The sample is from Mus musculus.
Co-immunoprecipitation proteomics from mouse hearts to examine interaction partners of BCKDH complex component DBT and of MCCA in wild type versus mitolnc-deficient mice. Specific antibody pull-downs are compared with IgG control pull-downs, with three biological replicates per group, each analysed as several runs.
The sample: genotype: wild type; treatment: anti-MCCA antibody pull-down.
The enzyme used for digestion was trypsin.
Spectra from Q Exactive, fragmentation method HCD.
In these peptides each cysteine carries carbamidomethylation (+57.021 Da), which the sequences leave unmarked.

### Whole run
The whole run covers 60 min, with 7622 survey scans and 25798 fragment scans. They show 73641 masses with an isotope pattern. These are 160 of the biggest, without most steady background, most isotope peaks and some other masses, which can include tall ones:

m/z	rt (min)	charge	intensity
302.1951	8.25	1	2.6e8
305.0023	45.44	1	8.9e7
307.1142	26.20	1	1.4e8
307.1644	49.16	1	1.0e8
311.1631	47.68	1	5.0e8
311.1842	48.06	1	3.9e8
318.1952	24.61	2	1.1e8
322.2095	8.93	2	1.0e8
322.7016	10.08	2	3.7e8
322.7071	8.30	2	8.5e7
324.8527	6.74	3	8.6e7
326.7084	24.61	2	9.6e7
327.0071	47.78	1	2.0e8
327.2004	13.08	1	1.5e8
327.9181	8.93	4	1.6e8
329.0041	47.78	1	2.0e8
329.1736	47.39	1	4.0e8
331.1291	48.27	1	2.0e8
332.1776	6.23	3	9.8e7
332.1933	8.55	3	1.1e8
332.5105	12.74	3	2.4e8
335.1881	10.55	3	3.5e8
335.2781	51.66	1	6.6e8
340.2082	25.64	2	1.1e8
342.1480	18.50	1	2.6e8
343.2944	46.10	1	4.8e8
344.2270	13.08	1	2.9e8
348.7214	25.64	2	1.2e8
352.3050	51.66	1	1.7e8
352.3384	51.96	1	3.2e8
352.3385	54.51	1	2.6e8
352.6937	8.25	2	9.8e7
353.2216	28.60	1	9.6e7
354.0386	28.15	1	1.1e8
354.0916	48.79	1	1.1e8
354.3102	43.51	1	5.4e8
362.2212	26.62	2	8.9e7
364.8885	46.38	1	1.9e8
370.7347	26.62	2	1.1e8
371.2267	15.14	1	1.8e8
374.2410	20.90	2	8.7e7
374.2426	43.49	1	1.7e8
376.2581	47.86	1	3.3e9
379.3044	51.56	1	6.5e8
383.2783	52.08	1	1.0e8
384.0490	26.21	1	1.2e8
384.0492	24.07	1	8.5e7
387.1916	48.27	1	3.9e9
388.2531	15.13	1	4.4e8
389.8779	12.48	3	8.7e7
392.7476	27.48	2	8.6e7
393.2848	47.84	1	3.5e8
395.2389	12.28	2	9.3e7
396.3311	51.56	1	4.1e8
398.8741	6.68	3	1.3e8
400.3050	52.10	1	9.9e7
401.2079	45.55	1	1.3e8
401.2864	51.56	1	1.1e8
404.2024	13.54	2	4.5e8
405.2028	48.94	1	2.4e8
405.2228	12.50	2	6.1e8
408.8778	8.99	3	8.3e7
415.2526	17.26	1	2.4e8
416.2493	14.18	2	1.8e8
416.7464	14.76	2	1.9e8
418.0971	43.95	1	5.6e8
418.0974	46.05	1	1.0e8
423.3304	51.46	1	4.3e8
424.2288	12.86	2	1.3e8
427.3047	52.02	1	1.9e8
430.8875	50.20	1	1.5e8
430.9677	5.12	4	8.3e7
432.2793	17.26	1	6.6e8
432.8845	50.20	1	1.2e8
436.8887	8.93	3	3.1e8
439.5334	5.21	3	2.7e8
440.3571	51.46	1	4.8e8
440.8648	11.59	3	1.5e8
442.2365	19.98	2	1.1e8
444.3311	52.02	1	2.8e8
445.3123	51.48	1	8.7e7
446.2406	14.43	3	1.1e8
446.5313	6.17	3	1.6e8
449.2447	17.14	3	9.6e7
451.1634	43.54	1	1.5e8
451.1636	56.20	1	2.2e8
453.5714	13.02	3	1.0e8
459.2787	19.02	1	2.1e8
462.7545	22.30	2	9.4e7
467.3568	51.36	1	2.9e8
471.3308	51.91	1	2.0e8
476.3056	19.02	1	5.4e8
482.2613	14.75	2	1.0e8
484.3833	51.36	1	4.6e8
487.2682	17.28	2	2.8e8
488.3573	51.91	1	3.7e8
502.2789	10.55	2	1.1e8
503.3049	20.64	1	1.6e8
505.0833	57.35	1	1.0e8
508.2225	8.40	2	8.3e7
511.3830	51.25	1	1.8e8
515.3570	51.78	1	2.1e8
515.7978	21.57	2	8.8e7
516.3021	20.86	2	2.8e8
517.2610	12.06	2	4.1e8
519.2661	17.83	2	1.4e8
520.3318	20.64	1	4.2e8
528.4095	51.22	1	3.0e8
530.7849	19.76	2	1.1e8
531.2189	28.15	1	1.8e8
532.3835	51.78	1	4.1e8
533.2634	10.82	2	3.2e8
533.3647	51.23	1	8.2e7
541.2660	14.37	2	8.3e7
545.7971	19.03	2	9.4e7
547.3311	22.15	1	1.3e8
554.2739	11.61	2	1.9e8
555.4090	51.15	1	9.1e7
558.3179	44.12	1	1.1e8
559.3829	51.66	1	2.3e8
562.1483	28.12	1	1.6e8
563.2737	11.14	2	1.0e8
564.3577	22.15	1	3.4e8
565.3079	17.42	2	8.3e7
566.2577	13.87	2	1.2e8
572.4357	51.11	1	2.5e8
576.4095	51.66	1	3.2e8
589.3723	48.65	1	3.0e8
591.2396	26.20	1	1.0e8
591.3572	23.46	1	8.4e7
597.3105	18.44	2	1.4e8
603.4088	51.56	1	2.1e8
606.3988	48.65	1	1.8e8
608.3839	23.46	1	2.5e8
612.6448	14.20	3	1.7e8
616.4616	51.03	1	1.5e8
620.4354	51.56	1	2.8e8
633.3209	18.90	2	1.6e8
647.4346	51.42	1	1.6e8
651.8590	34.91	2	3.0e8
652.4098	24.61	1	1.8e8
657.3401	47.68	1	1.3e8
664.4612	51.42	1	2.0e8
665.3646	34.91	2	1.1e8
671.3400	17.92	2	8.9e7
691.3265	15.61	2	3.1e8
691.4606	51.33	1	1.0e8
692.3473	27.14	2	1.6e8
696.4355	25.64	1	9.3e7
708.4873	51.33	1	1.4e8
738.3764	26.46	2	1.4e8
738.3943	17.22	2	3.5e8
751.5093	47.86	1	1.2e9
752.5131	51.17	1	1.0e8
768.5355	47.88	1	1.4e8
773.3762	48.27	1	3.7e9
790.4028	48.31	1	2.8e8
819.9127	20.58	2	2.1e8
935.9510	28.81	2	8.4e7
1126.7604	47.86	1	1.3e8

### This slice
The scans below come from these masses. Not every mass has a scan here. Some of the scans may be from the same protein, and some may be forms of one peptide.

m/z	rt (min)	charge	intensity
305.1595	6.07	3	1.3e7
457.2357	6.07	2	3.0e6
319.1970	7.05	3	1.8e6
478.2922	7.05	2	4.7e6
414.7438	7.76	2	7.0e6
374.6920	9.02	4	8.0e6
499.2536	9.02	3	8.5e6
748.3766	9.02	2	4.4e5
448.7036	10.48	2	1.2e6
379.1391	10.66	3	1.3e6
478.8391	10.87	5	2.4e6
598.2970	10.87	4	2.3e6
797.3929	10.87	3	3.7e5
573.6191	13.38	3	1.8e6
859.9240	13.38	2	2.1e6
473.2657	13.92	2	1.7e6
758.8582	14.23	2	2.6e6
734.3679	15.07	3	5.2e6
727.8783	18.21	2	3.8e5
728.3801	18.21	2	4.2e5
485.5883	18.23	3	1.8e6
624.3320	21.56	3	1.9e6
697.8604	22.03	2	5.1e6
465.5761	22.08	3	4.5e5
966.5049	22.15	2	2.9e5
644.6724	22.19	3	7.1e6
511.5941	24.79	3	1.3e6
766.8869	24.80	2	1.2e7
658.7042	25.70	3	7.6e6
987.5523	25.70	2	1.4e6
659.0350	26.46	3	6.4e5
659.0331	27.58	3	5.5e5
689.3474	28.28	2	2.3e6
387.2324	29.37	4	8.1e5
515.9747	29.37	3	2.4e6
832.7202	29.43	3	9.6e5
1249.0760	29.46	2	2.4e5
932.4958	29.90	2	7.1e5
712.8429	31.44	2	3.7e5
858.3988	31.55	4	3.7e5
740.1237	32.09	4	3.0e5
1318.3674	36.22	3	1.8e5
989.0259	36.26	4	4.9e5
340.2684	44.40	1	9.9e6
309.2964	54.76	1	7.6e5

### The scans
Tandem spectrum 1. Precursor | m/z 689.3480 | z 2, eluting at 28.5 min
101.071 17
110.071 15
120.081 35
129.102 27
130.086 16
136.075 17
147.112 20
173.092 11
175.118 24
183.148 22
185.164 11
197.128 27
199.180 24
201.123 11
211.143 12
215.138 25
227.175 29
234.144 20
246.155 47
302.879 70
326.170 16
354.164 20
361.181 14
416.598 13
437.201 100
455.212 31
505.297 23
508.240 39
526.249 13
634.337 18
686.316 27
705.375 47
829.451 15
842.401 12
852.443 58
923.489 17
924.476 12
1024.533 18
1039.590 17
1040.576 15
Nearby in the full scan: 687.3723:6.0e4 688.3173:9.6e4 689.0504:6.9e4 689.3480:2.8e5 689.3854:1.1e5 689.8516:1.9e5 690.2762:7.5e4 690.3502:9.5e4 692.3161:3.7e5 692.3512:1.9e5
Matched peaks: {"101.071": "immonium Q", "120.081": "immonium F", "129.102": "y1-H2O", "130.086": "y1-NH3", "147.112": "y1", "173.092": "internal TA", "197.128": "internal IT-H2O", "201.123": "internal IS", "215.138": "internal IT", "234.144": "y2", "326.170": "a3", "354.164": "b3", "437.201": "b4-H2O", "455.212": "b4", "505.297": "y5", "508.240": "b5-H2O", "526.249": "b5", "634.337": "y6", "705.375": "y7", "852.443": "y8", "923.489": "y9", "1024.533": "y10"}
Interpretation: [Gln->pyro-Glu]-QEITAFAEGTISK (0.99)
From: Titin (Ttn, A2ASS6)

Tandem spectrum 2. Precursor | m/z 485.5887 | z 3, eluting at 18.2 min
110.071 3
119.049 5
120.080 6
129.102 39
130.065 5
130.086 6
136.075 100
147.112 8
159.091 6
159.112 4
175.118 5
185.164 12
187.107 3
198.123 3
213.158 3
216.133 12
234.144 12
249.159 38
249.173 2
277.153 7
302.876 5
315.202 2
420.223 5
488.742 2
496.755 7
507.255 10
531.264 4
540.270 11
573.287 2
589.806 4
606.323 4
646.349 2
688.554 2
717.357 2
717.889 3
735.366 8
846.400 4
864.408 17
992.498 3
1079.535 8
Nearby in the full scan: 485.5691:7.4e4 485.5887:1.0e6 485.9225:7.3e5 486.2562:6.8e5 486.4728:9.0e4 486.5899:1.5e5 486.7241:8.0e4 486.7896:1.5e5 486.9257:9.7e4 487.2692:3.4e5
Matched peaks: {"129.102": "y1-H2O", "130.086": "y1-NH3", "136.075": "immonium Y", "147.112": "y1", "159.091": "immonium W", "159.112": "internal VS-CO", "185.164": "internal LV-CO", "187.107": "internal VS", "213.158": "internal LV", "216.133": "y2-H2O", "234.144": "y2", "249.159": "a2", "277.153": "b2", "315.202": "internal VSK", "420.223": "y3", "496.755": "y8++", "507.255": "y4", "531.264": "y9-H2O++", "540.270": "y9++", "589.806": "y10++", "606.323": "y5", "646.349": "y11++", "717.357": "y6-H2O", "735.366": "y6", "846.400": "y7-H2O", "864.408": "y7", "992.498": "y8", "1079.535": "y9"}
Interpretation: YLVSKEEVSWSK (0.99)
From: Titin (Ttn, A2ASS6)

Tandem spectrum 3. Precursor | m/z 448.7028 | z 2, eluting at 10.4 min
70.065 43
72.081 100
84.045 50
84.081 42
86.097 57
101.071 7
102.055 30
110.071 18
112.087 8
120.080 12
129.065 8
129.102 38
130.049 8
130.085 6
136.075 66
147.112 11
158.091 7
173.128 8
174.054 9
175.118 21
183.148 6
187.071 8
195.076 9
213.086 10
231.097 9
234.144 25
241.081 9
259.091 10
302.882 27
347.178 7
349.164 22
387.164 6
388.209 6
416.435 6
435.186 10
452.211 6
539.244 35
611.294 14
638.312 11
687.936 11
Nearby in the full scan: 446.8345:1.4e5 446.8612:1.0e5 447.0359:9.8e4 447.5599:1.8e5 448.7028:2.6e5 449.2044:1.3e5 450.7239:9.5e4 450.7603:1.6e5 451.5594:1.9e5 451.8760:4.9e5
Matched peaks: {"72.081": "immonium V", "84.045": "immonium E-H2O", "84.081": "immonium K-NH3", "102.055": "a1", "129.102": "y1-H2O", "130.085": "y1-NH3", "147.112": "y1", "231.097": "a2", "234.144": "y2", "241.081": "b2-H2O", "259.091": "b2", "435.186": "y3-NH3", "452.211": "y3", "539.244": "y4", "638.312": "y5"}
Interpretation: EEVSW[Dioxidation]SK (0.90)
From: Titin (Ttn, A2ASS6) (or a close relative)

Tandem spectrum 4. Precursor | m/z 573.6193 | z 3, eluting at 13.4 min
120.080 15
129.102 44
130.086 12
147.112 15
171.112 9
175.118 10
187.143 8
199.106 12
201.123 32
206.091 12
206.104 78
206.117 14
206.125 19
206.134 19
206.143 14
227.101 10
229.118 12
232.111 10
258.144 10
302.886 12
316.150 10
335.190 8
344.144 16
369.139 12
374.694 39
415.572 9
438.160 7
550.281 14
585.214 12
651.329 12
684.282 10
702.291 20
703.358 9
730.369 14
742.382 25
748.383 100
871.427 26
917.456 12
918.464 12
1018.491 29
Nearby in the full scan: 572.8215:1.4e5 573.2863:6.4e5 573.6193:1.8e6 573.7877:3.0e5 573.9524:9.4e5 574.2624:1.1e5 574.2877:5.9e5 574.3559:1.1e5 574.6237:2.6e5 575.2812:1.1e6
Matched peaks: {"129.102": "y1-H2O", "130.086": "y1-NH3", "147.112": "y1", "316.150": "internal SEV", "335.190": "y3", "369.139": "b3-H2O", "374.694": "y7++", "550.281": "y5", "585.214": "b5-H2O", "651.329": "y6", "684.282": "b6-H2O", "702.291": "b6", "730.369": "y7-H2O", "748.383": "y7"}
Interpretation: EEQSEVVAVPTSQTSK (0.90)
From: Titin (Ttn, A2ASS6)

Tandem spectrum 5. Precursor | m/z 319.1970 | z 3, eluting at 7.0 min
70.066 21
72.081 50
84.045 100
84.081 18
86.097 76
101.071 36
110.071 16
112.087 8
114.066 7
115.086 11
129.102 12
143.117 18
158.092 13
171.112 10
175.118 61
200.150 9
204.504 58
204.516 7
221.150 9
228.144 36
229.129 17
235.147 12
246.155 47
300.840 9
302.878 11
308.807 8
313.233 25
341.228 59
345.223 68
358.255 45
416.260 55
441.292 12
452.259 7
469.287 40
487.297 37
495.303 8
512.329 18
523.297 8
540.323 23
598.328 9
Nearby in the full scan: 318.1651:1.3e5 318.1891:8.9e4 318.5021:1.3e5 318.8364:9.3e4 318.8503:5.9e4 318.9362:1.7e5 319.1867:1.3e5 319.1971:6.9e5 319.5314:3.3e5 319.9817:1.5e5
Matched peaks: {"72.081": "immonium V", "84.045": "immonium Q-NH3", "86.097": "immonium L/I", "101.071": "immonium Q", "112.087": "immonium R-NH3", "143.117": "internal AV-CO", "158.092": "y1-NH3", "171.112": "internal AV", "175.118": "y1", "200.150": "a2", "228.144": "b2", "229.129": "y2-NH3", "235.147": "b4++", "246.155": "y2", "313.233": "a3", "341.228": "b3", "345.223": "y3", "416.260": "y4", "441.292": "a4", "452.259": "b4-NH3", "469.287": "b4", "487.297": "y5", "512.329": "a5", "523.297": "b5-NH3", "540.323": "b5", "598.328": "y6-NH3"}
Interpretation: RALQAAVAR (0.99)
From: Titin (Ttn, A2ASS6)

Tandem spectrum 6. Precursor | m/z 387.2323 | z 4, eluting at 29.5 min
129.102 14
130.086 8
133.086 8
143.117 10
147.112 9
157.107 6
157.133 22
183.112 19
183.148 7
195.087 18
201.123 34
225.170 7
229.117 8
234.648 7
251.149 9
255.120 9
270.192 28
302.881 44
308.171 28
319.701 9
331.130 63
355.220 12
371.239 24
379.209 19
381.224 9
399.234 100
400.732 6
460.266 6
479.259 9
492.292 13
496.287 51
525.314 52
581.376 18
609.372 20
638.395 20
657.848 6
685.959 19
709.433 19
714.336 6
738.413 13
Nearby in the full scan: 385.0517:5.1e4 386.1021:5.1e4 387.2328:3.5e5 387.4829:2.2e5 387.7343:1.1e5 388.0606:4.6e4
Matched peaks: {"129.102": "y1-H2O", "130.086": "y1-NH3", "147.112": "y1", "195.087": "internal GH", "201.123": "y2-NH3", "229.117": "internal EV", "234.648": "y4++", "251.149": "internal HL", "270.192": "b2", "308.171": "internal LGH", "319.701": "y6++", "355.220": "y7++", "371.239": "a3", "379.209": "internal ALGH", "381.224": "b3-H2O", "399.234": "b3", "460.266": "y9-H2O++", "479.259": "b4-NH3", "496.287": "b4", "525.314": "y5", "581.376": "a5", "609.372": "b5", "638.395": "y6", "709.433": "y7", "738.413": "b6"}
Interpretation: RIEPLEVALGHLAK (0.99)
From: Titin (Ttn, A2ASS6)

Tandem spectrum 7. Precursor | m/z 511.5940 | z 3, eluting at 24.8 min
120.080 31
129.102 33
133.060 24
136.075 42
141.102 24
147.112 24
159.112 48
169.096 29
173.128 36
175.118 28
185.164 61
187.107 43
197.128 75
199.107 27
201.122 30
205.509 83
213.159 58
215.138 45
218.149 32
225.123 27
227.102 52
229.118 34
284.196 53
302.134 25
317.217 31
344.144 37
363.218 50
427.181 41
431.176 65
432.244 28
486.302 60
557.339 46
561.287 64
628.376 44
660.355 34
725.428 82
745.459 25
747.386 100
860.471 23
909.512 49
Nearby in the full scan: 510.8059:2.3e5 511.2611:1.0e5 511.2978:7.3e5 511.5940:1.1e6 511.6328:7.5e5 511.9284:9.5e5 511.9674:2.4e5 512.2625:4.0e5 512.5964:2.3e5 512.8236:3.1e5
Matched peaks: {"129.102": "y1-H2O", "147.112": "y1", "159.112": "y3++", "201.122": "y2-NH3", "215.138": "a2", "218.149": "y2", "225.123": "b2-H2O", "302.134": "internal SDV", "317.217": "y3", "344.144": "internal DVE", "427.181": "b4-H2O", "431.176": "internal SDVE", "432.244": "y4", "561.287": "y5", "660.355": "y6", "747.386": "y7", "860.471": "y8"}
Interpretation: EISDVEISVEDVAK (0.99)
From: Titin (Ttn, A2ASS6)

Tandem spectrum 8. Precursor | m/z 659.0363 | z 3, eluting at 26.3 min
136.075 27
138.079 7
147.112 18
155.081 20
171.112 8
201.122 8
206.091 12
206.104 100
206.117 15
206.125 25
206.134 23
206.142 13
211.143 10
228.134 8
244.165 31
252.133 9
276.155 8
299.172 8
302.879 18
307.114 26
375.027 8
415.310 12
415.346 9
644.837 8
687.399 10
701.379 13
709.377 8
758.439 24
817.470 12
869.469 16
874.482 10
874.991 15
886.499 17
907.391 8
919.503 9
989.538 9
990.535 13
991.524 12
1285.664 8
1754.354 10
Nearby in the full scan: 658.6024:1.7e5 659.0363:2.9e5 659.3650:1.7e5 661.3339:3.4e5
Matched peaks: {"147.112": "y1", "155.081": "b2", "244.165": "y2", "252.133": "b3", "299.172": "internal QAV", "687.399": "y6", "758.439": "y7", "869.469": "y8-NH3", "886.499": "y8", "989.538": "b10", "990.535": "b10 13C"}
Interpretation: GPPPTLNLQAVQAQTTLPK at M+1 (0.85)
From: Titin (Ttn, A2ASS6)

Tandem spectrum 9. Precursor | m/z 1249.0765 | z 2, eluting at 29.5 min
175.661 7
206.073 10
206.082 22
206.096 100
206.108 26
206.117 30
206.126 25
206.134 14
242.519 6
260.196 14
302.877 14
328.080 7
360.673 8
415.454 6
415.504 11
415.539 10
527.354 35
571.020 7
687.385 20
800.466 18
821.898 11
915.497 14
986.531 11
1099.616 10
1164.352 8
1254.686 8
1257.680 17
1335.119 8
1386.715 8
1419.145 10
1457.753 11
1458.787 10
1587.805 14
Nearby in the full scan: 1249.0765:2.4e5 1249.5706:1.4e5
Matched peaks: {"260.196": "y2", "527.354": "y5", "687.385": "y6", "800.466": "y7", "915.497": "y8", "986.531": "y9", "1099.616": "y10", "1257.680": "y12", "1386.715": "y13", "1457.753": "y14"}
Interpretation: TSTEM[Oxidation]SQEEAEGTLADLCPAVLK at M+1 (0.90)
From: Titin (Ttn, A2ASS6)

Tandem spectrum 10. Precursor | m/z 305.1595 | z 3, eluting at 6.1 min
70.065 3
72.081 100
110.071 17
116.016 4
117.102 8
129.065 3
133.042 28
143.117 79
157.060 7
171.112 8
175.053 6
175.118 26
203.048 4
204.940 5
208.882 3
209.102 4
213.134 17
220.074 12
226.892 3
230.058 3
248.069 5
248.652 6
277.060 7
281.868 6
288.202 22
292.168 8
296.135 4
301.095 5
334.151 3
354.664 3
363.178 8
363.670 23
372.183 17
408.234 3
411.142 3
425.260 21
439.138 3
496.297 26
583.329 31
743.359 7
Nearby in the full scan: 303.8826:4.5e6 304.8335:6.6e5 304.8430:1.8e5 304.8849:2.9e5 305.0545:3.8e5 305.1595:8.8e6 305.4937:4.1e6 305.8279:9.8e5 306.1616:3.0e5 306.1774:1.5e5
Matched peaks: {"72.081": "immonium V", "110.071": "immonium H", "133.042": "immonium C(cam)", "143.117": "a2", "171.112": "b2", "175.118": "y1", "209.102": "internal AH", "213.134": "y3++", "220.074": "internal CS-CO", "230.058": "internal CS-H2O", "248.069": "internal CS", "248.652": "y4++", "288.202": "y2", "292.168": "y5++", "296.135": "internal SAH", "363.178": "y6-H2O++", "363.670": "y6-NH3++", "372.183": "y6++", "408.234": "y3-NH3", "425.260": "y3", "496.297": "y4", "583.329": "y5", "743.359": "y6"}
Interpretation: AVCSAHLR (0.99)
From: Titin (Ttn, A2ASS6)

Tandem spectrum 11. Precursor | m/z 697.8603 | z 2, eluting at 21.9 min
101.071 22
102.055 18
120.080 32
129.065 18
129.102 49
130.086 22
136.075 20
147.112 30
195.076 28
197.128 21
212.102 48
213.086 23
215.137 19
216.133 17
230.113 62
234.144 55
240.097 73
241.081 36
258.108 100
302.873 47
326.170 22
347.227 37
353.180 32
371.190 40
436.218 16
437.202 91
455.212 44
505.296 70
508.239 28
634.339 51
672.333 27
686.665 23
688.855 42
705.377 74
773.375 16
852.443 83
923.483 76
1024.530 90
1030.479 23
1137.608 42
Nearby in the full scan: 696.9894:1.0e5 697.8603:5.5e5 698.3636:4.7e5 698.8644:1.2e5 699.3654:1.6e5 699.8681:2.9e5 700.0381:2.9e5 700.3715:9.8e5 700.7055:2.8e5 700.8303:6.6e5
Relative to scan 1, the neutral mass is about 17.02 Da heavier. The peaks in common include scan 1's y1, y2, y5, y6, y7, y8, y9 and y10. Shifted by that mass: that scan's b3 to 371.190.
Matched peaks: {"101.071": "a1", "102.055": "immonium E", "120.080": "immonium F", "129.102": "y1-H2O", "130.086": "y1-NH3", "147.112": "y1", "197.128": "internal IT-H2O", "215.137": "internal IT", "216.133": "y2-H2O", "230.113": "a2", "234.144": "y2", "240.097": "b2-H2O", "241.081": "b2-NH3", "258.108": "b2", "347.227": "y3", "353.180": "b3-H2O", "371.190": "b3", "455.212": "b4-NH3", "505.296": "y5", "634.339": "y6", "672.333": "b6-H2O", "688.855": "precursor-H2O++", "705.377": "y7", "852.443": "y8", "923.483": "y9", "1024.530": "y10", "1030.479": "b10-H2O", "1137.608": "y11"}
Interpretation: QEITAFAEGTISK (0.99)
From: Titin (Ttn, A2ASS6)

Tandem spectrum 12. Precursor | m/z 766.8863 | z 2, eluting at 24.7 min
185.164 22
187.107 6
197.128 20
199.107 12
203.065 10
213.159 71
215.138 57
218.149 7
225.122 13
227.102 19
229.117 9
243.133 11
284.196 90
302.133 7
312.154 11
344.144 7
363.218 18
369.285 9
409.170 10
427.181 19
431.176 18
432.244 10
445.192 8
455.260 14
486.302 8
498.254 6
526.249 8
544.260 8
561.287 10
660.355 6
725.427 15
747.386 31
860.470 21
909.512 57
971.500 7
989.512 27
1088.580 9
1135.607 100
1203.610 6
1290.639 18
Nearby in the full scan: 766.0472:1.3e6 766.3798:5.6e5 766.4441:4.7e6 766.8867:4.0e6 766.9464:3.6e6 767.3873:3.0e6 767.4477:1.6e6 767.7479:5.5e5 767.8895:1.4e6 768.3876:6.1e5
Same neutral mass as scan 7, in a different charge state and at about the same time. The peaks in common include that scan's y2, y4, y5, y6, y7 and y8.
Matched peaks: {"215.138": "a2", "218.149": "y2", "225.122": "b2-H2O", "243.133": "b2", "302.133": "internal SDV", "312.154": "b3-H2O", "344.144": "internal DVE", "427.181": "b4-H2O", "431.176": "internal SDVE", "432.244": "y4", "445.192": "b4", "526.249": "b5-H2O", "544.260": "b5", "561.287": "y5", "660.355": "y6", "747.386": "y7", "860.470": "y8", "971.500": "y9-H2O", "989.512": "y9", "1088.580": "y10", "1203.610": "y11", "1290.639": "y12"}
Interpretation: EISDVEISVEDVAK (0.99)
From: Titin (Ttn, A2ASS6)
Another precursor seems to contribute: VLALPEPSPAAPTLR/2 at m/z 766.45, with b2 213.159, b3 284.196, y4 486.302, y7 725.427, y9 909.512, y11 1135.607

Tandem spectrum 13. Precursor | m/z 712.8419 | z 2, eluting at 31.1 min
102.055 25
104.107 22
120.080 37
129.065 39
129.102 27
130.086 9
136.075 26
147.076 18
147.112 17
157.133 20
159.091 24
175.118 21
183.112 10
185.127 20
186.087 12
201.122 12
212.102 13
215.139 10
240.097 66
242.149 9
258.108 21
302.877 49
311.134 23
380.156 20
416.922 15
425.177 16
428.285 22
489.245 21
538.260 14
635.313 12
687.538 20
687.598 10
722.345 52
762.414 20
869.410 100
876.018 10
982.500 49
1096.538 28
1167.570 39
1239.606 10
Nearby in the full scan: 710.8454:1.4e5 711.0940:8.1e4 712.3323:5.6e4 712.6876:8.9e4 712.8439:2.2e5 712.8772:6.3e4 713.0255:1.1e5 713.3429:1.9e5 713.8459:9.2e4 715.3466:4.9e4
Matched peaks: {"102.055": "a1", "120.080": "immonium F", "159.091": "immonium W", "175.118": "y1", "186.087": "internal AN", "240.097": "b2-H2O", "258.108": "b2", "311.134": "b3-H2O", "425.177": "b4-H2O", "489.245": "y3-NH3", "538.260": "b5-H2O", "635.313": "y4", "722.345": "y5", "869.410": "y6", "982.500": "y7", "1096.538": "y8", "1167.570": "y9"}
Interpretation: EQANLFSEW[Dioxidation]LR (0.85)
From: Titin (Ttn, A2ASS6)

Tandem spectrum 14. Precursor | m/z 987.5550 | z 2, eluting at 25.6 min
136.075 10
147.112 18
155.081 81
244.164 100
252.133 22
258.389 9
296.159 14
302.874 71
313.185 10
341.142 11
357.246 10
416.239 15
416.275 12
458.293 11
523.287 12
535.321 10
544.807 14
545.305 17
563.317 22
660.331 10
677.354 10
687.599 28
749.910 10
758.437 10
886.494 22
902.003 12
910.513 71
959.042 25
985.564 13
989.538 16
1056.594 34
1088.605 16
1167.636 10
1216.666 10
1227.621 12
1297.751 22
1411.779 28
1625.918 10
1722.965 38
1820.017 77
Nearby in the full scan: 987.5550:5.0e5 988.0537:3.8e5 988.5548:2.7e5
Matched peaks: {"147.112": "y1", "155.081": "b2", "244.164": "y2", "252.133": "b3", "296.159": "internal PPT", "313.185": "internal LQA", "357.246": "y3", "458.293": "y4", "523.287": "internal PPTLN", "535.321": "a6", "545.305": "b6-H2O", "563.317": "b6", "660.331": "b7-NH3", "677.354": "b7", "758.437": "y7", "886.494": "y8", "902.003": "y17-NH3++", "910.513": "y17++", "959.042": "y18++", "985.564": "y9", "989.538": "b10", "1056.594": "y10", "1088.605": "b11", "1167.636": "y11-NH3", "1216.666": "b12", "1297.751": "y12", "1411.779": "y13", "1625.918": "y15", "1722.965": "y16", "1820.017": "y17"}
Interpretation: GPPPTLNLQAVQAQTTLPK (0.99)
From: Titin (Ttn, A2ASS6)

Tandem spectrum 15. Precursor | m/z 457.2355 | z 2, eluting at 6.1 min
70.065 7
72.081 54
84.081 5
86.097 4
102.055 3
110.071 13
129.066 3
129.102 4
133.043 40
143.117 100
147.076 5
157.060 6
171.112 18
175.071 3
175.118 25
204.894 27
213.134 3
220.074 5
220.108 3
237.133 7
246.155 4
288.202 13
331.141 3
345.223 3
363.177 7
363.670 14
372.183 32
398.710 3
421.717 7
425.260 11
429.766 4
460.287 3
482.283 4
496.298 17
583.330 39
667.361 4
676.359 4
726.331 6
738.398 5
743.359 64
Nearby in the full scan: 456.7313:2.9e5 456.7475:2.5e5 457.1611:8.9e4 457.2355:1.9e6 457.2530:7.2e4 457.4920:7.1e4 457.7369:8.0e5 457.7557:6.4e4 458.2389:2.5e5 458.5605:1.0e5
Same neutral mass as scan 10, at another charge and at about the same time. Shared peaks include scan 10's b2, y1, y2, y3, y4, y5, y6 and y6++.
Matched peaks: {"72.081": "immonium V", "86.097": "immonium L/I", "110.071": "immonium H", "133.043": "immonium C(cam)", "143.117": "a2", "171.112": "b2", "175.118": "y1", "288.202": "y2", "331.141": "b3", "363.177": "y6-H2O++", "363.670": "y6-NH3++", "372.183": "y6++", "421.717": "y7++", "425.260": "y3", "496.298": "y4", "583.330": "y5", "726.331": "y6-NH3", "743.359": "y6"}
Interpretation: AVCSAHLR (0.99)
From: Titin (Ttn, A2ASS6)

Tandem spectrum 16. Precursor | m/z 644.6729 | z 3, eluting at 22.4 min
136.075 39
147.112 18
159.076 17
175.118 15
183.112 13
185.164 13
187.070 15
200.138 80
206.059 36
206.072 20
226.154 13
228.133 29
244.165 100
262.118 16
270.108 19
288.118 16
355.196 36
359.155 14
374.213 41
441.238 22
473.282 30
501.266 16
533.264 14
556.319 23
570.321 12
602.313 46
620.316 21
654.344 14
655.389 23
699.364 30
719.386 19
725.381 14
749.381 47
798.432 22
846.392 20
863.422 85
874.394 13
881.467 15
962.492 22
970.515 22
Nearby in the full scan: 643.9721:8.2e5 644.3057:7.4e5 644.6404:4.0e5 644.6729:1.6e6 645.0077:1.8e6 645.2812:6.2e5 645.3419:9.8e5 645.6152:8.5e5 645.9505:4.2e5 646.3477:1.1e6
Matched peaks: {"147.112": "y1", "200.138": "a2", "226.154": "y2-H2O", "228.133": "b2", "244.165": "y2", "262.118": "internal NF", "355.196": "y3-H2O", "359.155": "internal TQE", "441.238": "b8-H2O++", "501.266": "y4", "570.321": "b5", "602.313": "y5", "699.364": "b6", "749.381": "y6", "798.432": "b7", "846.392": "y7-NH3", "863.422": "y7", "881.467": "b8-H2O", "962.492": "y8", "970.515": "b9"}
Interpretation: NIDKVEVTAVNFTQEPK (0.99)
From: Titin (Ttn, A2ASS6)
Another precursor seems to contribute: DATLQDM[Oxidation]GTYVVM[Oxidation]VGAAR/3 at m/z 643.97, with y1 175.118, b2 187.070, b3 288.118, y4 374.213, y5 473.282, y6 620.316, y7 719.386

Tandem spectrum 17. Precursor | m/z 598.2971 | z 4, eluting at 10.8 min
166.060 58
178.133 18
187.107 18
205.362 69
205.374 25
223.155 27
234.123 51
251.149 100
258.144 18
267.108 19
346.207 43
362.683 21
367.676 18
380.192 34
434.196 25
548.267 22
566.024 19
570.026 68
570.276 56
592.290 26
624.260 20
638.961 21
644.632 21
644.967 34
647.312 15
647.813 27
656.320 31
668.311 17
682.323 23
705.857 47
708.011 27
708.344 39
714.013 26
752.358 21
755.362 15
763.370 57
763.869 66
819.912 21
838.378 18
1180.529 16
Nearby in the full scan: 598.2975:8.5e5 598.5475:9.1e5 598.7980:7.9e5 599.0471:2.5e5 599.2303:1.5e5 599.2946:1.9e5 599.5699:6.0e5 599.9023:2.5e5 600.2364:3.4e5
Matched peaks: {"223.155": "a2", "251.149": "b2", "258.144": "y2-NH3", "267.108": "internal HE", "346.207": "y3", "367.676": "b6-H2O++", "380.192": "b3", "548.267": "y5", "570.026": "y20++++", "570.276": "y20++++ 13C", "592.290": "y11++", "624.260": "b5", "647.312": "y12-H2O++", "647.813": "y12-NH3++", "656.320": "y12++", "682.323": "b18+++", "705.857": "y13++", "714.013": "y19+++", "752.358": "b6", "763.370": "y14++", "763.869": "y14++ 13C", "819.912": "y15++"}
Interpretation: IHEEDKIDVQGGRDHLSDAQK (0.99)
From: Titin (Ttn, A2ASS6)

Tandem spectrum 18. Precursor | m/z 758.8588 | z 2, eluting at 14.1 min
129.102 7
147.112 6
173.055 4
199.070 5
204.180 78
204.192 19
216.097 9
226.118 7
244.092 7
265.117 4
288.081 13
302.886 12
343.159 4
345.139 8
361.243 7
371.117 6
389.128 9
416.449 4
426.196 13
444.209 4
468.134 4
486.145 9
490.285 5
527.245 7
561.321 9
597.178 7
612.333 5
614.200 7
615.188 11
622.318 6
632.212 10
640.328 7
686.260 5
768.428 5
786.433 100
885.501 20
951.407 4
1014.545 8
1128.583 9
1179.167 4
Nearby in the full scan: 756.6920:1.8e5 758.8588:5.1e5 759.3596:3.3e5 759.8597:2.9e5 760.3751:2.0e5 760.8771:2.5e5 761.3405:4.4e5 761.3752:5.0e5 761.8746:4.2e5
Matched peaks: {"129.102": "y1-H2O", "147.112": "y1", "173.055": "b2", "216.097": "internal TN", "226.118": "internal PQ", "244.092": "internal NE", "288.081": "b3", "343.159": "internal NEV", "345.139": "internal TNE", "361.243": "y3", "371.117": "b4-H2O", "389.128": "b4", "426.196": "internal PQAE", "444.209": "internal TNEV", "486.145": "b5-NH3", "490.285": "y4", "527.245": "internal PQAET", "561.321": "y5", "614.200": "b6-H2O", "615.188": "b6-NH3", "632.212": "b6", "640.328": "internal PQAETL", "768.428": "y7-H2O", "786.433": "y7", "885.501": "y8", "1014.545": "y9", "1128.583": "y10"}
Interpretation: DGDTNEVPQAETLK (0.99)
From: Titin (Ttn, A2ASS6)

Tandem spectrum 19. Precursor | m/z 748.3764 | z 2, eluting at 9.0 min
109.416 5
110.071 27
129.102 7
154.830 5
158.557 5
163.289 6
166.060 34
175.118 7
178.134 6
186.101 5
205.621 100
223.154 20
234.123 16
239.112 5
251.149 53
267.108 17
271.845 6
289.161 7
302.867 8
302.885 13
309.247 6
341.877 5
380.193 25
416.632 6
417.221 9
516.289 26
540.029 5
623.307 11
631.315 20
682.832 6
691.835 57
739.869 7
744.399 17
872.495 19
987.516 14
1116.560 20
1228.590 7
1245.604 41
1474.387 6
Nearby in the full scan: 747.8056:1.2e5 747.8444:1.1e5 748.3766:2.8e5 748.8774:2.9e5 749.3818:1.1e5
Matched peaks: {"110.071": "immonium H", "175.118": "y1", "223.154": "a2", "239.112": "internal HE-CO", "251.149": "b2", "267.108": "internal HE", "289.161": "y3", "380.193": "b3", "417.221": "y4", "516.289": "y5", "623.307": "y11++", "631.315": "y6", "682.832": "y12-H2O++", "691.835": "y12++", "739.869": "precursor-NH3++", "744.399": "y7", "872.495": "y8", "987.516": "y9", "1116.560": "y10", "1228.590": "y11-NH3", "1245.604": "y11"}
Interpretation: IHEEDKIDVQGGR (0.99)
From: Titin (Ttn, A2ASS6)

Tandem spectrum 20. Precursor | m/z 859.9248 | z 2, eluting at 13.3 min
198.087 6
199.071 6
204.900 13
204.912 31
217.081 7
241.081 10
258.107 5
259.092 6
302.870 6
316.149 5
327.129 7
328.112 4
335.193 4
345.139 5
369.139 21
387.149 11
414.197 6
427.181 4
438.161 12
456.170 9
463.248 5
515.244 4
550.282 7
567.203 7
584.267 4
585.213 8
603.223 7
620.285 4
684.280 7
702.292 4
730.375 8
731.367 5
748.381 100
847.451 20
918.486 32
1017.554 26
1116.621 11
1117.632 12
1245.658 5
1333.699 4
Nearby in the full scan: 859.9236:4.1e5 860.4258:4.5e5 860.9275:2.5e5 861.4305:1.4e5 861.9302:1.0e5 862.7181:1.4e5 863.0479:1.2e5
The same neutral mass as scan 4, at another charge and at about the same time. Shared peaks include that scan's b6, y3, y5 and y7.
Matched peaks: {"199.071": "internal SE-H2O", "217.081": "internal SE", "241.081": "b2-H2O", "258.107": "internal EQ", "259.092": "b2", "316.149": "internal SEV", "327.129": "internal EQS-H2O", "335.193": "y3", "345.139": "internal EQS", "369.139": "b3-H2O", "387.149": "b3", "414.197": "internal PTSQ", "456.170": "b4-H2O", "463.248": "y4", "515.244": "internal PTSQT", "550.282": "y5", "585.213": "b5-H2O", "603.223": "b5", "684.280": "b6-H2O", "702.292": "b6", "730.375": "y7-H2O", "748.381": "y7", "847.451": "y8", "918.486": "y9", "1017.554": "y10", "1116.621": "y11", "1117.632": "y11 13C", "1245.658": "y12"}
Interpretation: EEQSEVVAVPTSQTSK (0.99)
From: Titin (Ttn, A2ASS6)

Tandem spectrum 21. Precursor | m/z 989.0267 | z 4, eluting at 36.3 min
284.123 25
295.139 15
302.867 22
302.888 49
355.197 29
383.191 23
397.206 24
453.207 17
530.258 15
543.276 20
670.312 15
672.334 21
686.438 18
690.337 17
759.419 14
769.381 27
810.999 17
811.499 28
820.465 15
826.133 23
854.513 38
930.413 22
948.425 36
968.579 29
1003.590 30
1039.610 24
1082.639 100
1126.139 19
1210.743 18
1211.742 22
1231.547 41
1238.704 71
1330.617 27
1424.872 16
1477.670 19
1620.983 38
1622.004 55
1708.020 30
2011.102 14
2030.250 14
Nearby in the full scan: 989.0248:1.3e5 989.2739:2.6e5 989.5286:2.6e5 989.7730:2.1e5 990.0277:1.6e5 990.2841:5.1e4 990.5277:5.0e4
Matched peaks: {"284.123": "b3-H2O", "355.197": "y3-H2O", "383.191": "internal PEGV", "397.206": "b4-H2O", "530.258": "internal PEGVF", "543.276": "b5", "672.334": "b6-H2O", "690.337": "b6", "759.419": "y7", "810.999": "y15++", "811.499": "y15++ 13C", "826.133": "y25+++", "854.513": "y16++", "930.413": "b8-H2O", "948.425": "b8", "968.579": "y9-NH3", "1003.590": "y19++", "1082.639": "y10", "1126.139": "y22++", "1210.743": "y11", "1211.742": "y11 13C", "1231.547": "b11", "1238.704": "y25++", "1330.617": "b12", "1424.872": "y13", "1477.670": "b13", "1620.983": "y15", "1708.020": "y16"}
Interpretation: EATLQFEEPEGVFPGASSAAQVSPVTIKPLITLTAEPK (0.90)
From: Titin (Ttn, A2ASS6)

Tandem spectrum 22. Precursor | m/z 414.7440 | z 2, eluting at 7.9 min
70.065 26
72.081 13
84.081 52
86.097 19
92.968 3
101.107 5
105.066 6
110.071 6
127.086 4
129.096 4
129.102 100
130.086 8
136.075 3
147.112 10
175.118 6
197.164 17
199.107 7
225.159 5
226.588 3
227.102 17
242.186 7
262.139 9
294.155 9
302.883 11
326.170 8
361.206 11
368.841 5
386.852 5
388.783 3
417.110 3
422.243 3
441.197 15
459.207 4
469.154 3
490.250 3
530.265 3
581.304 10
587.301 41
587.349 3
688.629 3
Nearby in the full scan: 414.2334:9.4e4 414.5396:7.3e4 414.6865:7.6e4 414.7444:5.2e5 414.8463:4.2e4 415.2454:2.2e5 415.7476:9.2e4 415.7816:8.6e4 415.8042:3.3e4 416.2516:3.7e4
Matched peaks: {"70.065": "immonium P", "72.081": "immonium V", "84.081": "immonium K-NH3", "86.097": "immonium L/I", "101.107": "a1", "129.102": "y1-H2O", "130.086": "y1-NH3", "147.112": "y1", "225.159": "b2-NH3", "242.186": "b2", "262.139": "y2", "294.155": "y5++", "326.170": "internal PEV", "361.206": "y3", "441.197": "internal PEVD", "490.250": "y4", "587.301": "y5"}
Interpretation: KIPEVDK (0.99)
From: Titin (Ttn, A2ASS6)

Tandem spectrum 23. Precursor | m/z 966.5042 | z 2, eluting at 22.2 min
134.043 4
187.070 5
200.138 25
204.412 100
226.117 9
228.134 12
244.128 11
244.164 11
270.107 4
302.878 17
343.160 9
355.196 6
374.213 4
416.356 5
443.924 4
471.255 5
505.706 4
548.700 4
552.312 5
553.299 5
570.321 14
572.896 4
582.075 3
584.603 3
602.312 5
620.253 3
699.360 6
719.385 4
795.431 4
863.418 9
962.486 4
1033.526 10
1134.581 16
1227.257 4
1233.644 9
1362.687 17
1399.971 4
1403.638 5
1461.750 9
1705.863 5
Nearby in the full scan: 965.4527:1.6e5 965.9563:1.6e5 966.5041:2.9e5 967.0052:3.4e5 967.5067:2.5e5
The same neutral mass as scan 16, at another charge and at about the same time. The peaks in common include scan 16's b2, b5, b6, y2, y5, y7 and y8.
Matched peaks: {"200.138": "a2", "228.134": "b2", "244.128": "internal DK", "244.164": "y2", "343.160": "b3", "355.196": "y3-H2O", "471.255": "b4", "552.312": "b5-H2O", "553.299": "b5-NH3", "570.321": "b5", "602.312": "y5", "699.360": "b6", "795.431": "y14++", "863.418": "y7", "962.486": "y8", "1033.526": "y9", "1134.581": "y10", "1233.644": "y11", "1362.687": "y12", "1461.750": "y13"}
Interpretation: NIDKVEVTAVNFTQEPK (0.99)
From: Titin (Ttn, A2ASS6)

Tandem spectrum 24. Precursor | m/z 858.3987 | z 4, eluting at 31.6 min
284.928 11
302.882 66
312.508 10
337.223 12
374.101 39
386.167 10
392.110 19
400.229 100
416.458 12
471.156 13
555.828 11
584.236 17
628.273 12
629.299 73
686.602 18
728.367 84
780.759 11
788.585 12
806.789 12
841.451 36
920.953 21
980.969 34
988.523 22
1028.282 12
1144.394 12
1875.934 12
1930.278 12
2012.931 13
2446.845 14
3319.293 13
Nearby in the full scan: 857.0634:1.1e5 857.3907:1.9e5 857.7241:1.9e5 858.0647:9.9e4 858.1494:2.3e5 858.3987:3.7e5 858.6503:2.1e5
Matched peaks: {"374.101": "b3-H2O", "392.110": "b3", "400.229": "y3", "471.156": "b4-H2O", "584.236": "b5-H2O", "629.299": "y5", "728.367": "y6", "841.451": "y7", "988.523": "y8"}
Interpretation: EDM[Oxidation]PLYTSVCYTIIHSPDGSGTFIVNDPQR at M+2 (0.60)
From: Titin (Ttn, A2ASS6), if the peptide is right

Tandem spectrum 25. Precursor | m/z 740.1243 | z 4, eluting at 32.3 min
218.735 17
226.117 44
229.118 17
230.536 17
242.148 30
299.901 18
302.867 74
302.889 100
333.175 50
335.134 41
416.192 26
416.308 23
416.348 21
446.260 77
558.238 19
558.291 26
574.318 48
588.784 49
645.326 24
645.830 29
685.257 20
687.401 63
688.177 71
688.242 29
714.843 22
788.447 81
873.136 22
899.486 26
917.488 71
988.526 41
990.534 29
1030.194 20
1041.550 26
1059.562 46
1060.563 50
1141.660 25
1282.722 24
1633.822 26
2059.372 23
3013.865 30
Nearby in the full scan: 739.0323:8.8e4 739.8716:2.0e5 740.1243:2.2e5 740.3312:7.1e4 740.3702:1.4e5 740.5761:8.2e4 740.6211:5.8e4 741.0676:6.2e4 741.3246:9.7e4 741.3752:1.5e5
Matched peaks: {"242.148": "internal VAA", "333.175": "y3", "335.134": "b3", "446.260": "y4", "574.318": "y5", "687.401": "y6", "788.447": "y7", "899.486": "y8-H2O", "917.488": "y8", "988.526": "y9", "1041.550": "y10-H2O", "1059.562": "y10", "1060.563": "y10 13C"}
Interpretation: GNYPQSSTAAPDHALLSSVAAETLQLGEK at M+2 (0.90)
From: Titin (Ttn, A2ASS6)

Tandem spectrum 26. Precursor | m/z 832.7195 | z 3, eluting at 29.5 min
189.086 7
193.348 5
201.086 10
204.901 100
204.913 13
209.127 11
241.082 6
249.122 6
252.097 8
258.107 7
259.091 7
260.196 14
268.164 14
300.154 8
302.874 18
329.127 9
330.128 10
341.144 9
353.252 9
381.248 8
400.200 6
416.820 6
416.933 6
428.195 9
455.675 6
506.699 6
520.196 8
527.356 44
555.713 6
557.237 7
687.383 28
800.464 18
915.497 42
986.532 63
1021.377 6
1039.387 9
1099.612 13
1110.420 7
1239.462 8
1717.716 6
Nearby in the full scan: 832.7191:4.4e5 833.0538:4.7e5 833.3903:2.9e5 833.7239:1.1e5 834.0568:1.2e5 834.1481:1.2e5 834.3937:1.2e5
Matched peaks: {"189.086": "b2", "201.086": "internal EA", "241.082": "internal EE-H2O", "258.107": "internal QE", "259.091": "internal EE", "260.196": "y2", "268.164": "internal PAV", "300.154": "internal LAD", "329.127": "internal CPA", "330.128": "internal EEA", "381.248": "internal PAVL", "428.195": "internal CPAV", "527.356": "y5", "687.383": "y6", "800.464": "y7", "915.497": "y8", "986.532": "y9", "1021.377": "b9-H2O", "1039.387": "b9", "1099.612": "y10", "1110.420": "b10", "1239.462": "b11"}
Interpretation: TSTEM[Oxidation]SQEEAEGTLADLCPAVLK (0.99)
From: Titin (Ttn, A2ASS6)

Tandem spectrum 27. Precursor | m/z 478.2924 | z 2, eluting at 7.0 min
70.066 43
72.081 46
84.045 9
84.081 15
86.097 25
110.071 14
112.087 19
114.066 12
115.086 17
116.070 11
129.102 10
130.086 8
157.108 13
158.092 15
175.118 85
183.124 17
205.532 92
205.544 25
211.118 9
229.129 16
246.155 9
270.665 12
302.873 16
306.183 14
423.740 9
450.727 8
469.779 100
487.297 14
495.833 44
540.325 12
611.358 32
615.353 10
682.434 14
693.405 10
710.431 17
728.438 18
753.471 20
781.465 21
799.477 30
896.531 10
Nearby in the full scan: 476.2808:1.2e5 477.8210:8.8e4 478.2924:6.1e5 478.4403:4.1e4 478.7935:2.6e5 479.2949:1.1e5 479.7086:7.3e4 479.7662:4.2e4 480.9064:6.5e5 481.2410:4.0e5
Same neutral mass as scan 5, at another charge and at about the same time. The peaks in common include scan 5's b5, y1, y2 and y5.
Matched peaks: {"72.081": "immonium V", "84.045": "immonium Q-NH3", "86.097": "immonium L/I", "112.087": "immonium R-NH3", "157.108": "y1-H2O", "158.092": "y1-NH3", "175.118": "y1", "211.118": "b2-NH3", "229.129": "y2-NH3", "246.155": "y2", "270.665": "b5++", "306.183": "b6++", "469.779": "precursor-NH3++", "487.297": "y5", "540.325": "b5", "611.358": "b6", "615.353": "y6", "682.434": "a7", "693.405": "b7-NH3", "710.431": "b7", "728.438": "y7", "753.471": "a8", "781.465": "b8", "799.477": "y8"}
Interpretation: RALQAAVAR (0.99)
From: Titin (Ttn, A2ASS6)

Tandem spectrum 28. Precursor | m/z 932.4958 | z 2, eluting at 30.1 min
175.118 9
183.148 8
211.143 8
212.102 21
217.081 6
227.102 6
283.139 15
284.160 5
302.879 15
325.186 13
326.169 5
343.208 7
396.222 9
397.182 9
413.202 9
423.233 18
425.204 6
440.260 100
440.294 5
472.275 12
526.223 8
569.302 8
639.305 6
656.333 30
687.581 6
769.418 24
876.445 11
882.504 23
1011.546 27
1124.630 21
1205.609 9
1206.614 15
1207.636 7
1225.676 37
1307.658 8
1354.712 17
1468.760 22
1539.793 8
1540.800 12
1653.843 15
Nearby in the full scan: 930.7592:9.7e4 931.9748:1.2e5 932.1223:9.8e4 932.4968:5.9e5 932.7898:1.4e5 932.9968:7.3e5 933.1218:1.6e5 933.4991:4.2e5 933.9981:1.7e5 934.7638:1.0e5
Matched peaks: {"175.118": "y1", "183.148": "a2", "211.143": "b2", "212.102": "internal PN", "217.081": "internal SE", "227.102": "internal EP", "283.139": "internal PNA", "325.186": "b3", "343.208": "y3", "396.222": "b4", "397.182": "internal PNAN", "423.233": "y4-NH3", "440.260": "y4", "526.223": "internal PNANE", "569.302": "y5", "639.305": "b6", "656.333": "y6", "769.418": "y7", "882.504": "y8", "1011.546": "y9", "1124.630": "y10", "1225.676": "y11", "1354.712": "y12", "1468.760": "y13", "1539.793": "y14", "1540.800": "y14 13C", "1653.843": "y15"}
Interpretation: LPNANETLELLSEPPAR (0.99)
From: Titin (Ttn, A2ASS6)

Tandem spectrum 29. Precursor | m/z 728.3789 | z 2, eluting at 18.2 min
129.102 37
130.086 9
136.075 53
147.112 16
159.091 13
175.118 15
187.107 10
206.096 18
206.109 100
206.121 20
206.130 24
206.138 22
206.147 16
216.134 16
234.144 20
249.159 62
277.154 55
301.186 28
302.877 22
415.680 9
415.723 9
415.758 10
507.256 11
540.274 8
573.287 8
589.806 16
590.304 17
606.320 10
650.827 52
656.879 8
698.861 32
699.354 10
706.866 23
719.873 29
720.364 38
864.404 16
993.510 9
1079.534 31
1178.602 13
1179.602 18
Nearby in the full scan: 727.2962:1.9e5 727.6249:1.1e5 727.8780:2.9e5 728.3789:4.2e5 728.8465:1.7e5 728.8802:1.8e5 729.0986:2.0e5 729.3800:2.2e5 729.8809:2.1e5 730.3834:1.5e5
Matched peaks: {"129.102": "y1-H2O", "130.086": "y1-NH3", "136.075": "immonium Y", "147.112": "y1", "159.091": "immonium W", "216.134": "y2-H2O", "234.144": "y2", "249.159": "a2", "277.154": "b2", "507.256": "y4", "540.274": "y9++", "589.806": "y10++", "590.304": "y10++ 13C", "606.320": "y5", "864.404": "y7", "1079.534": "y9", "1178.602": "y10", "1179.602": "y10 13C"}
Interpretation: YLVSKEEVSWSK at M+1 (0.99)
From: Titin (Ttn, A2ASS6)

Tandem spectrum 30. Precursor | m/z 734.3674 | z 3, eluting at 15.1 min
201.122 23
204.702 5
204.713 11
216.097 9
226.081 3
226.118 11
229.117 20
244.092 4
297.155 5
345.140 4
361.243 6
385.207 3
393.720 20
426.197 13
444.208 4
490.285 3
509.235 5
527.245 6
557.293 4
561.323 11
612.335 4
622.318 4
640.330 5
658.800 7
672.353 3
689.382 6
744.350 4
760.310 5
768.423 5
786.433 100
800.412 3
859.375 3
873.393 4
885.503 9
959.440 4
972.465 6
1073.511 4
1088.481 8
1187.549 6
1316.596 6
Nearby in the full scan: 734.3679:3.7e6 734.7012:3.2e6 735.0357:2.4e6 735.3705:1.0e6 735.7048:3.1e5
Against scan 18, the neutral mass is about 684.38 Da heavier. Shared peaks include scan 18's y3, y4, y5, y7 and y8. Moved by the same mass: scan 18's b3 to 972.465 (b9 here), b4 to 1073.511 (b10 here), b6 to 1316.596 (b12 here).
Matched peaks: {"201.122": "a2", "216.097": "internal SQ", "226.081": "internal NE-H2O", "226.118": "internal PQ", "229.117": "b2", "244.092": "internal NE", "297.155": "internal PQA", "345.140": "internal ESQ", "361.243": "y3", "385.207": "y7-NH3++", "393.720": "y7++", "426.197": "b4-H2O", "444.208": "b4", "490.285": "y4", "527.245": "internal PQAET", "557.293": "b5", "561.323": "y5", "640.330": "internal PQAETL", "658.800": "b12++", "672.353": "y6-NH3", "689.382": "y6", "768.423": "y7-H2O", "786.433": "y7", "800.412": "b7", "885.503": "y8", "972.465": "b9", "1073.511": "b10", "1187.549": "b11", "1316.596": "b12"}
Interpretation: VESQLKDGDTNEVPQAETLK (0.99)
From: Titin (Ttn, A2ASS6)

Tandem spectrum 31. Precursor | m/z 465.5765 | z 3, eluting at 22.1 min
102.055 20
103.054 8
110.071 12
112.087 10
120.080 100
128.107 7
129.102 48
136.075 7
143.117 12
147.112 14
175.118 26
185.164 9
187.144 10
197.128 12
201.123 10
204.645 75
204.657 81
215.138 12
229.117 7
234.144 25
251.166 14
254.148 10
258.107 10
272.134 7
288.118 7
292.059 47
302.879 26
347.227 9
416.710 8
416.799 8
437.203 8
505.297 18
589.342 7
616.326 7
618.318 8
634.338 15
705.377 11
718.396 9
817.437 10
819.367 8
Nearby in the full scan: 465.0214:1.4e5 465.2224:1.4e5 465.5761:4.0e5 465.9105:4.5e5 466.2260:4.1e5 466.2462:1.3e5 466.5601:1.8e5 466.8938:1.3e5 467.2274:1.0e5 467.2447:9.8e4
The same neutral mass as scan 11, in a different charge state and at about the same time. Shared peaks include that scan's b2, y1, y2, y3, y5, y6 and y7.
Matched peaks: {"102.055": "immonium E", "120.080": "immonium F", "129.102": "y1-H2O", "147.112": "y1", "234.144": "y2", "258.107": "b2", "288.118": "internal EGT", "347.227": "y3", "505.297": "y5", "616.326": "y6-H2O", "634.338": "y6", "705.377": "y7"}
Interpretation: QEITAFAEGTISK (0.99)
From: Titin (Ttn, A2ASS6)

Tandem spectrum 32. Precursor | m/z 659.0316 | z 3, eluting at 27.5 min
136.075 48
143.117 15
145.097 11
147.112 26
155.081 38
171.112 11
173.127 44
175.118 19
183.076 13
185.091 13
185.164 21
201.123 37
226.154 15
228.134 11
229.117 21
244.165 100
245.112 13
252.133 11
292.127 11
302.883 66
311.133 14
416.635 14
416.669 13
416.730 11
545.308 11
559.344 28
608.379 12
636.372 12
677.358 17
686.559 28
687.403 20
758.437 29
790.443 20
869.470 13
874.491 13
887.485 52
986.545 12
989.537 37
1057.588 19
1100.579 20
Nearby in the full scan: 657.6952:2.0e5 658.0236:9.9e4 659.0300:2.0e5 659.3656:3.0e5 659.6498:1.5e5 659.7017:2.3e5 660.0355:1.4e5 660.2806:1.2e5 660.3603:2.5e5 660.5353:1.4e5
Against scan 14, the neutral mass is about 0.98 Da heavier. Recurring here: that scan's b2, b3, b7, b10, y1, y2 and y7. Shifted by that mass: that scan's y8 to 887.485, y9 to 986.545, y10 to 1057.588.
Matched peaks: {"143.117": "internal AV-CO", "147.112": "y1", "155.081": "b2", "171.112": "internal AV", "201.123": "internal VQ[Deamidated]-CO", "226.154": "y2-H2O", "228.134": "internal LN", "229.117": "internal VQ[Deamidated]", "244.165": "y2", "252.133": "b3", "545.308": "b6-H2O", "559.344": "y5", "636.372": "internal PPTLNL", "677.358": "b7", "687.403": "y6", "758.437": "y7", "790.443": "b8", "869.470": "y8-H2O", "887.485": "y8", "986.545": "y9", "989.537": "b10", "1057.588": "y10"}
Interpretation: GPPPTLNLQAVQ[Deamidated]AQTTLPK (0.99)
From: Titin (Ttn, A2ASS6)

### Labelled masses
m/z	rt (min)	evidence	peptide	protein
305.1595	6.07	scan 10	AVCSAHLR	Ttn
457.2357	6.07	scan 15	AVCSAHLR	Ttn
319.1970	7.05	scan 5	RALQAAVAR	Ttn
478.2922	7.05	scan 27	RALQAAVAR	Ttn
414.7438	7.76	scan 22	KIPEVDK	Ttn
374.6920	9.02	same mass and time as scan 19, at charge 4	IHEEDKIDVQGGR	Ttn
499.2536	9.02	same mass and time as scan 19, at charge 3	IHEEDKIDVQGGR	Ttn
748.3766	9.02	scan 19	IHEEDKIDVQGGR	Ttn
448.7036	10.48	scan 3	EEVSW[Dioxidation]SK	Ttn (or a close relative)
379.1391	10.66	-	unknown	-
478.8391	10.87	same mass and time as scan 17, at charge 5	IHEEDKIDVQGGRDHLSDAQK	Ttn
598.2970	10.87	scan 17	IHEEDKIDVQGGRDHLSDAQK	Ttn
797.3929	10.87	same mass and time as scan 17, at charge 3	IHEEDKIDVQGGRDHLSDAQK	Ttn
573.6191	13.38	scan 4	EEQSEVVAVPTSQTSK	Ttn
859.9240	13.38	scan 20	EEQSEVVAVPTSQTSK	Ttn
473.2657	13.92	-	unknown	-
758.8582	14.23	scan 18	DGDTNEVPQAETLK	Ttn
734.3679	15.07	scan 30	VESQLKDGDTNEVPQAETLK	Ttn
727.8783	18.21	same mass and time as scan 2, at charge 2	YLVSKEEVSWSK	Ttn
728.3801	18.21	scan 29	YLVSKEEVSWSK at M+1	Ttn
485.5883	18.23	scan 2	YLVSKEEVSWSK	Ttn
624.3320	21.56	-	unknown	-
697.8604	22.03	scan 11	QEITAFAEGTISK	Ttn
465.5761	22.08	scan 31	QEITAFAEGTISK	Ttn
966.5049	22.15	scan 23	NIDKVEVTAVNFTQEPK	Ttn
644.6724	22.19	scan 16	NIDKVEVTAVNFTQEPK	Ttn
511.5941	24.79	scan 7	EISDVEISVEDVAK	Ttn
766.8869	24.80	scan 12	EISDVEISVEDVAK	Ttn
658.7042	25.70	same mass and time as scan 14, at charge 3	GPPPTLNLQAVQAQTTLPK	Ttn
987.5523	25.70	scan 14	GPPPTLNLQAVQAQTTLPK	Ttn
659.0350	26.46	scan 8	GPPPTLNLQAVQAQTTLPK at M+1	Ttn
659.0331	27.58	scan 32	GPPPTLNLQAVQ[Deamidated]AQTTLPK	Ttn
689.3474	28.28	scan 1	[Gln->pyro-Glu]-QEITAFAEGTISK	Ttn
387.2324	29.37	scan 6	RIEPLEVALGHLAK	Ttn
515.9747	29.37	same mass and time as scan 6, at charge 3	RIEPLEVALGHLAK	Ttn
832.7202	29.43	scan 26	TSTEM[Oxidation]SQEEAEGTLADLCPAVLK	Ttn
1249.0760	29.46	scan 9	TSTEM[Oxidation]SQEEAEGTLADLCPAVLK at M+1	Ttn
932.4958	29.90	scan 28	LPNANETLELLSEPPAR	Ttn
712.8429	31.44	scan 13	EQANLFSEW[Dioxidation]LR	Ttn
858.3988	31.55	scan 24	EDM[Oxidation]PLYTSVCYTIIHSPDGSGTFIVNDPQR at M+2 (uncertain)	Ttn, if the peptide is right
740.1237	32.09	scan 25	GNYPQSSTAAPDHALLSSVAAETLQLGEK at M+2	Ttn
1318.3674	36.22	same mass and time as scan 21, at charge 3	EATLQFEEPEGVFPGASSAAQVSPVTIKPLITLTAEPK	Ttn
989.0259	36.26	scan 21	EATLQFEEPEGVFPGASSAAQVSPVTIKPLITLTAEPK	Ttn
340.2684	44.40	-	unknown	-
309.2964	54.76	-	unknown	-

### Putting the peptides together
- Scans 1, 2, 3, 4, 5, 6, 7, 8, 9, 10, 11, 12, 13, 14, 15, 16, 17, 18, 19, 20, 21, 22, 23, 25, 26, 27, 28, 29, 30, 31 and 32: 20 peptides of Titin (Ttn, A2ASS6). These scans cover residues 3480-3496, 3514-3527, 3590-3597, 3756-3768, 3829-3921, 4007-4022, 4065-4101, 4159-4179, 4192-4223, 4233-4255 and 4349-4362 of its 35213 residues. 1 of the peptides could also come from a close relative. Scan 24 may belong here too.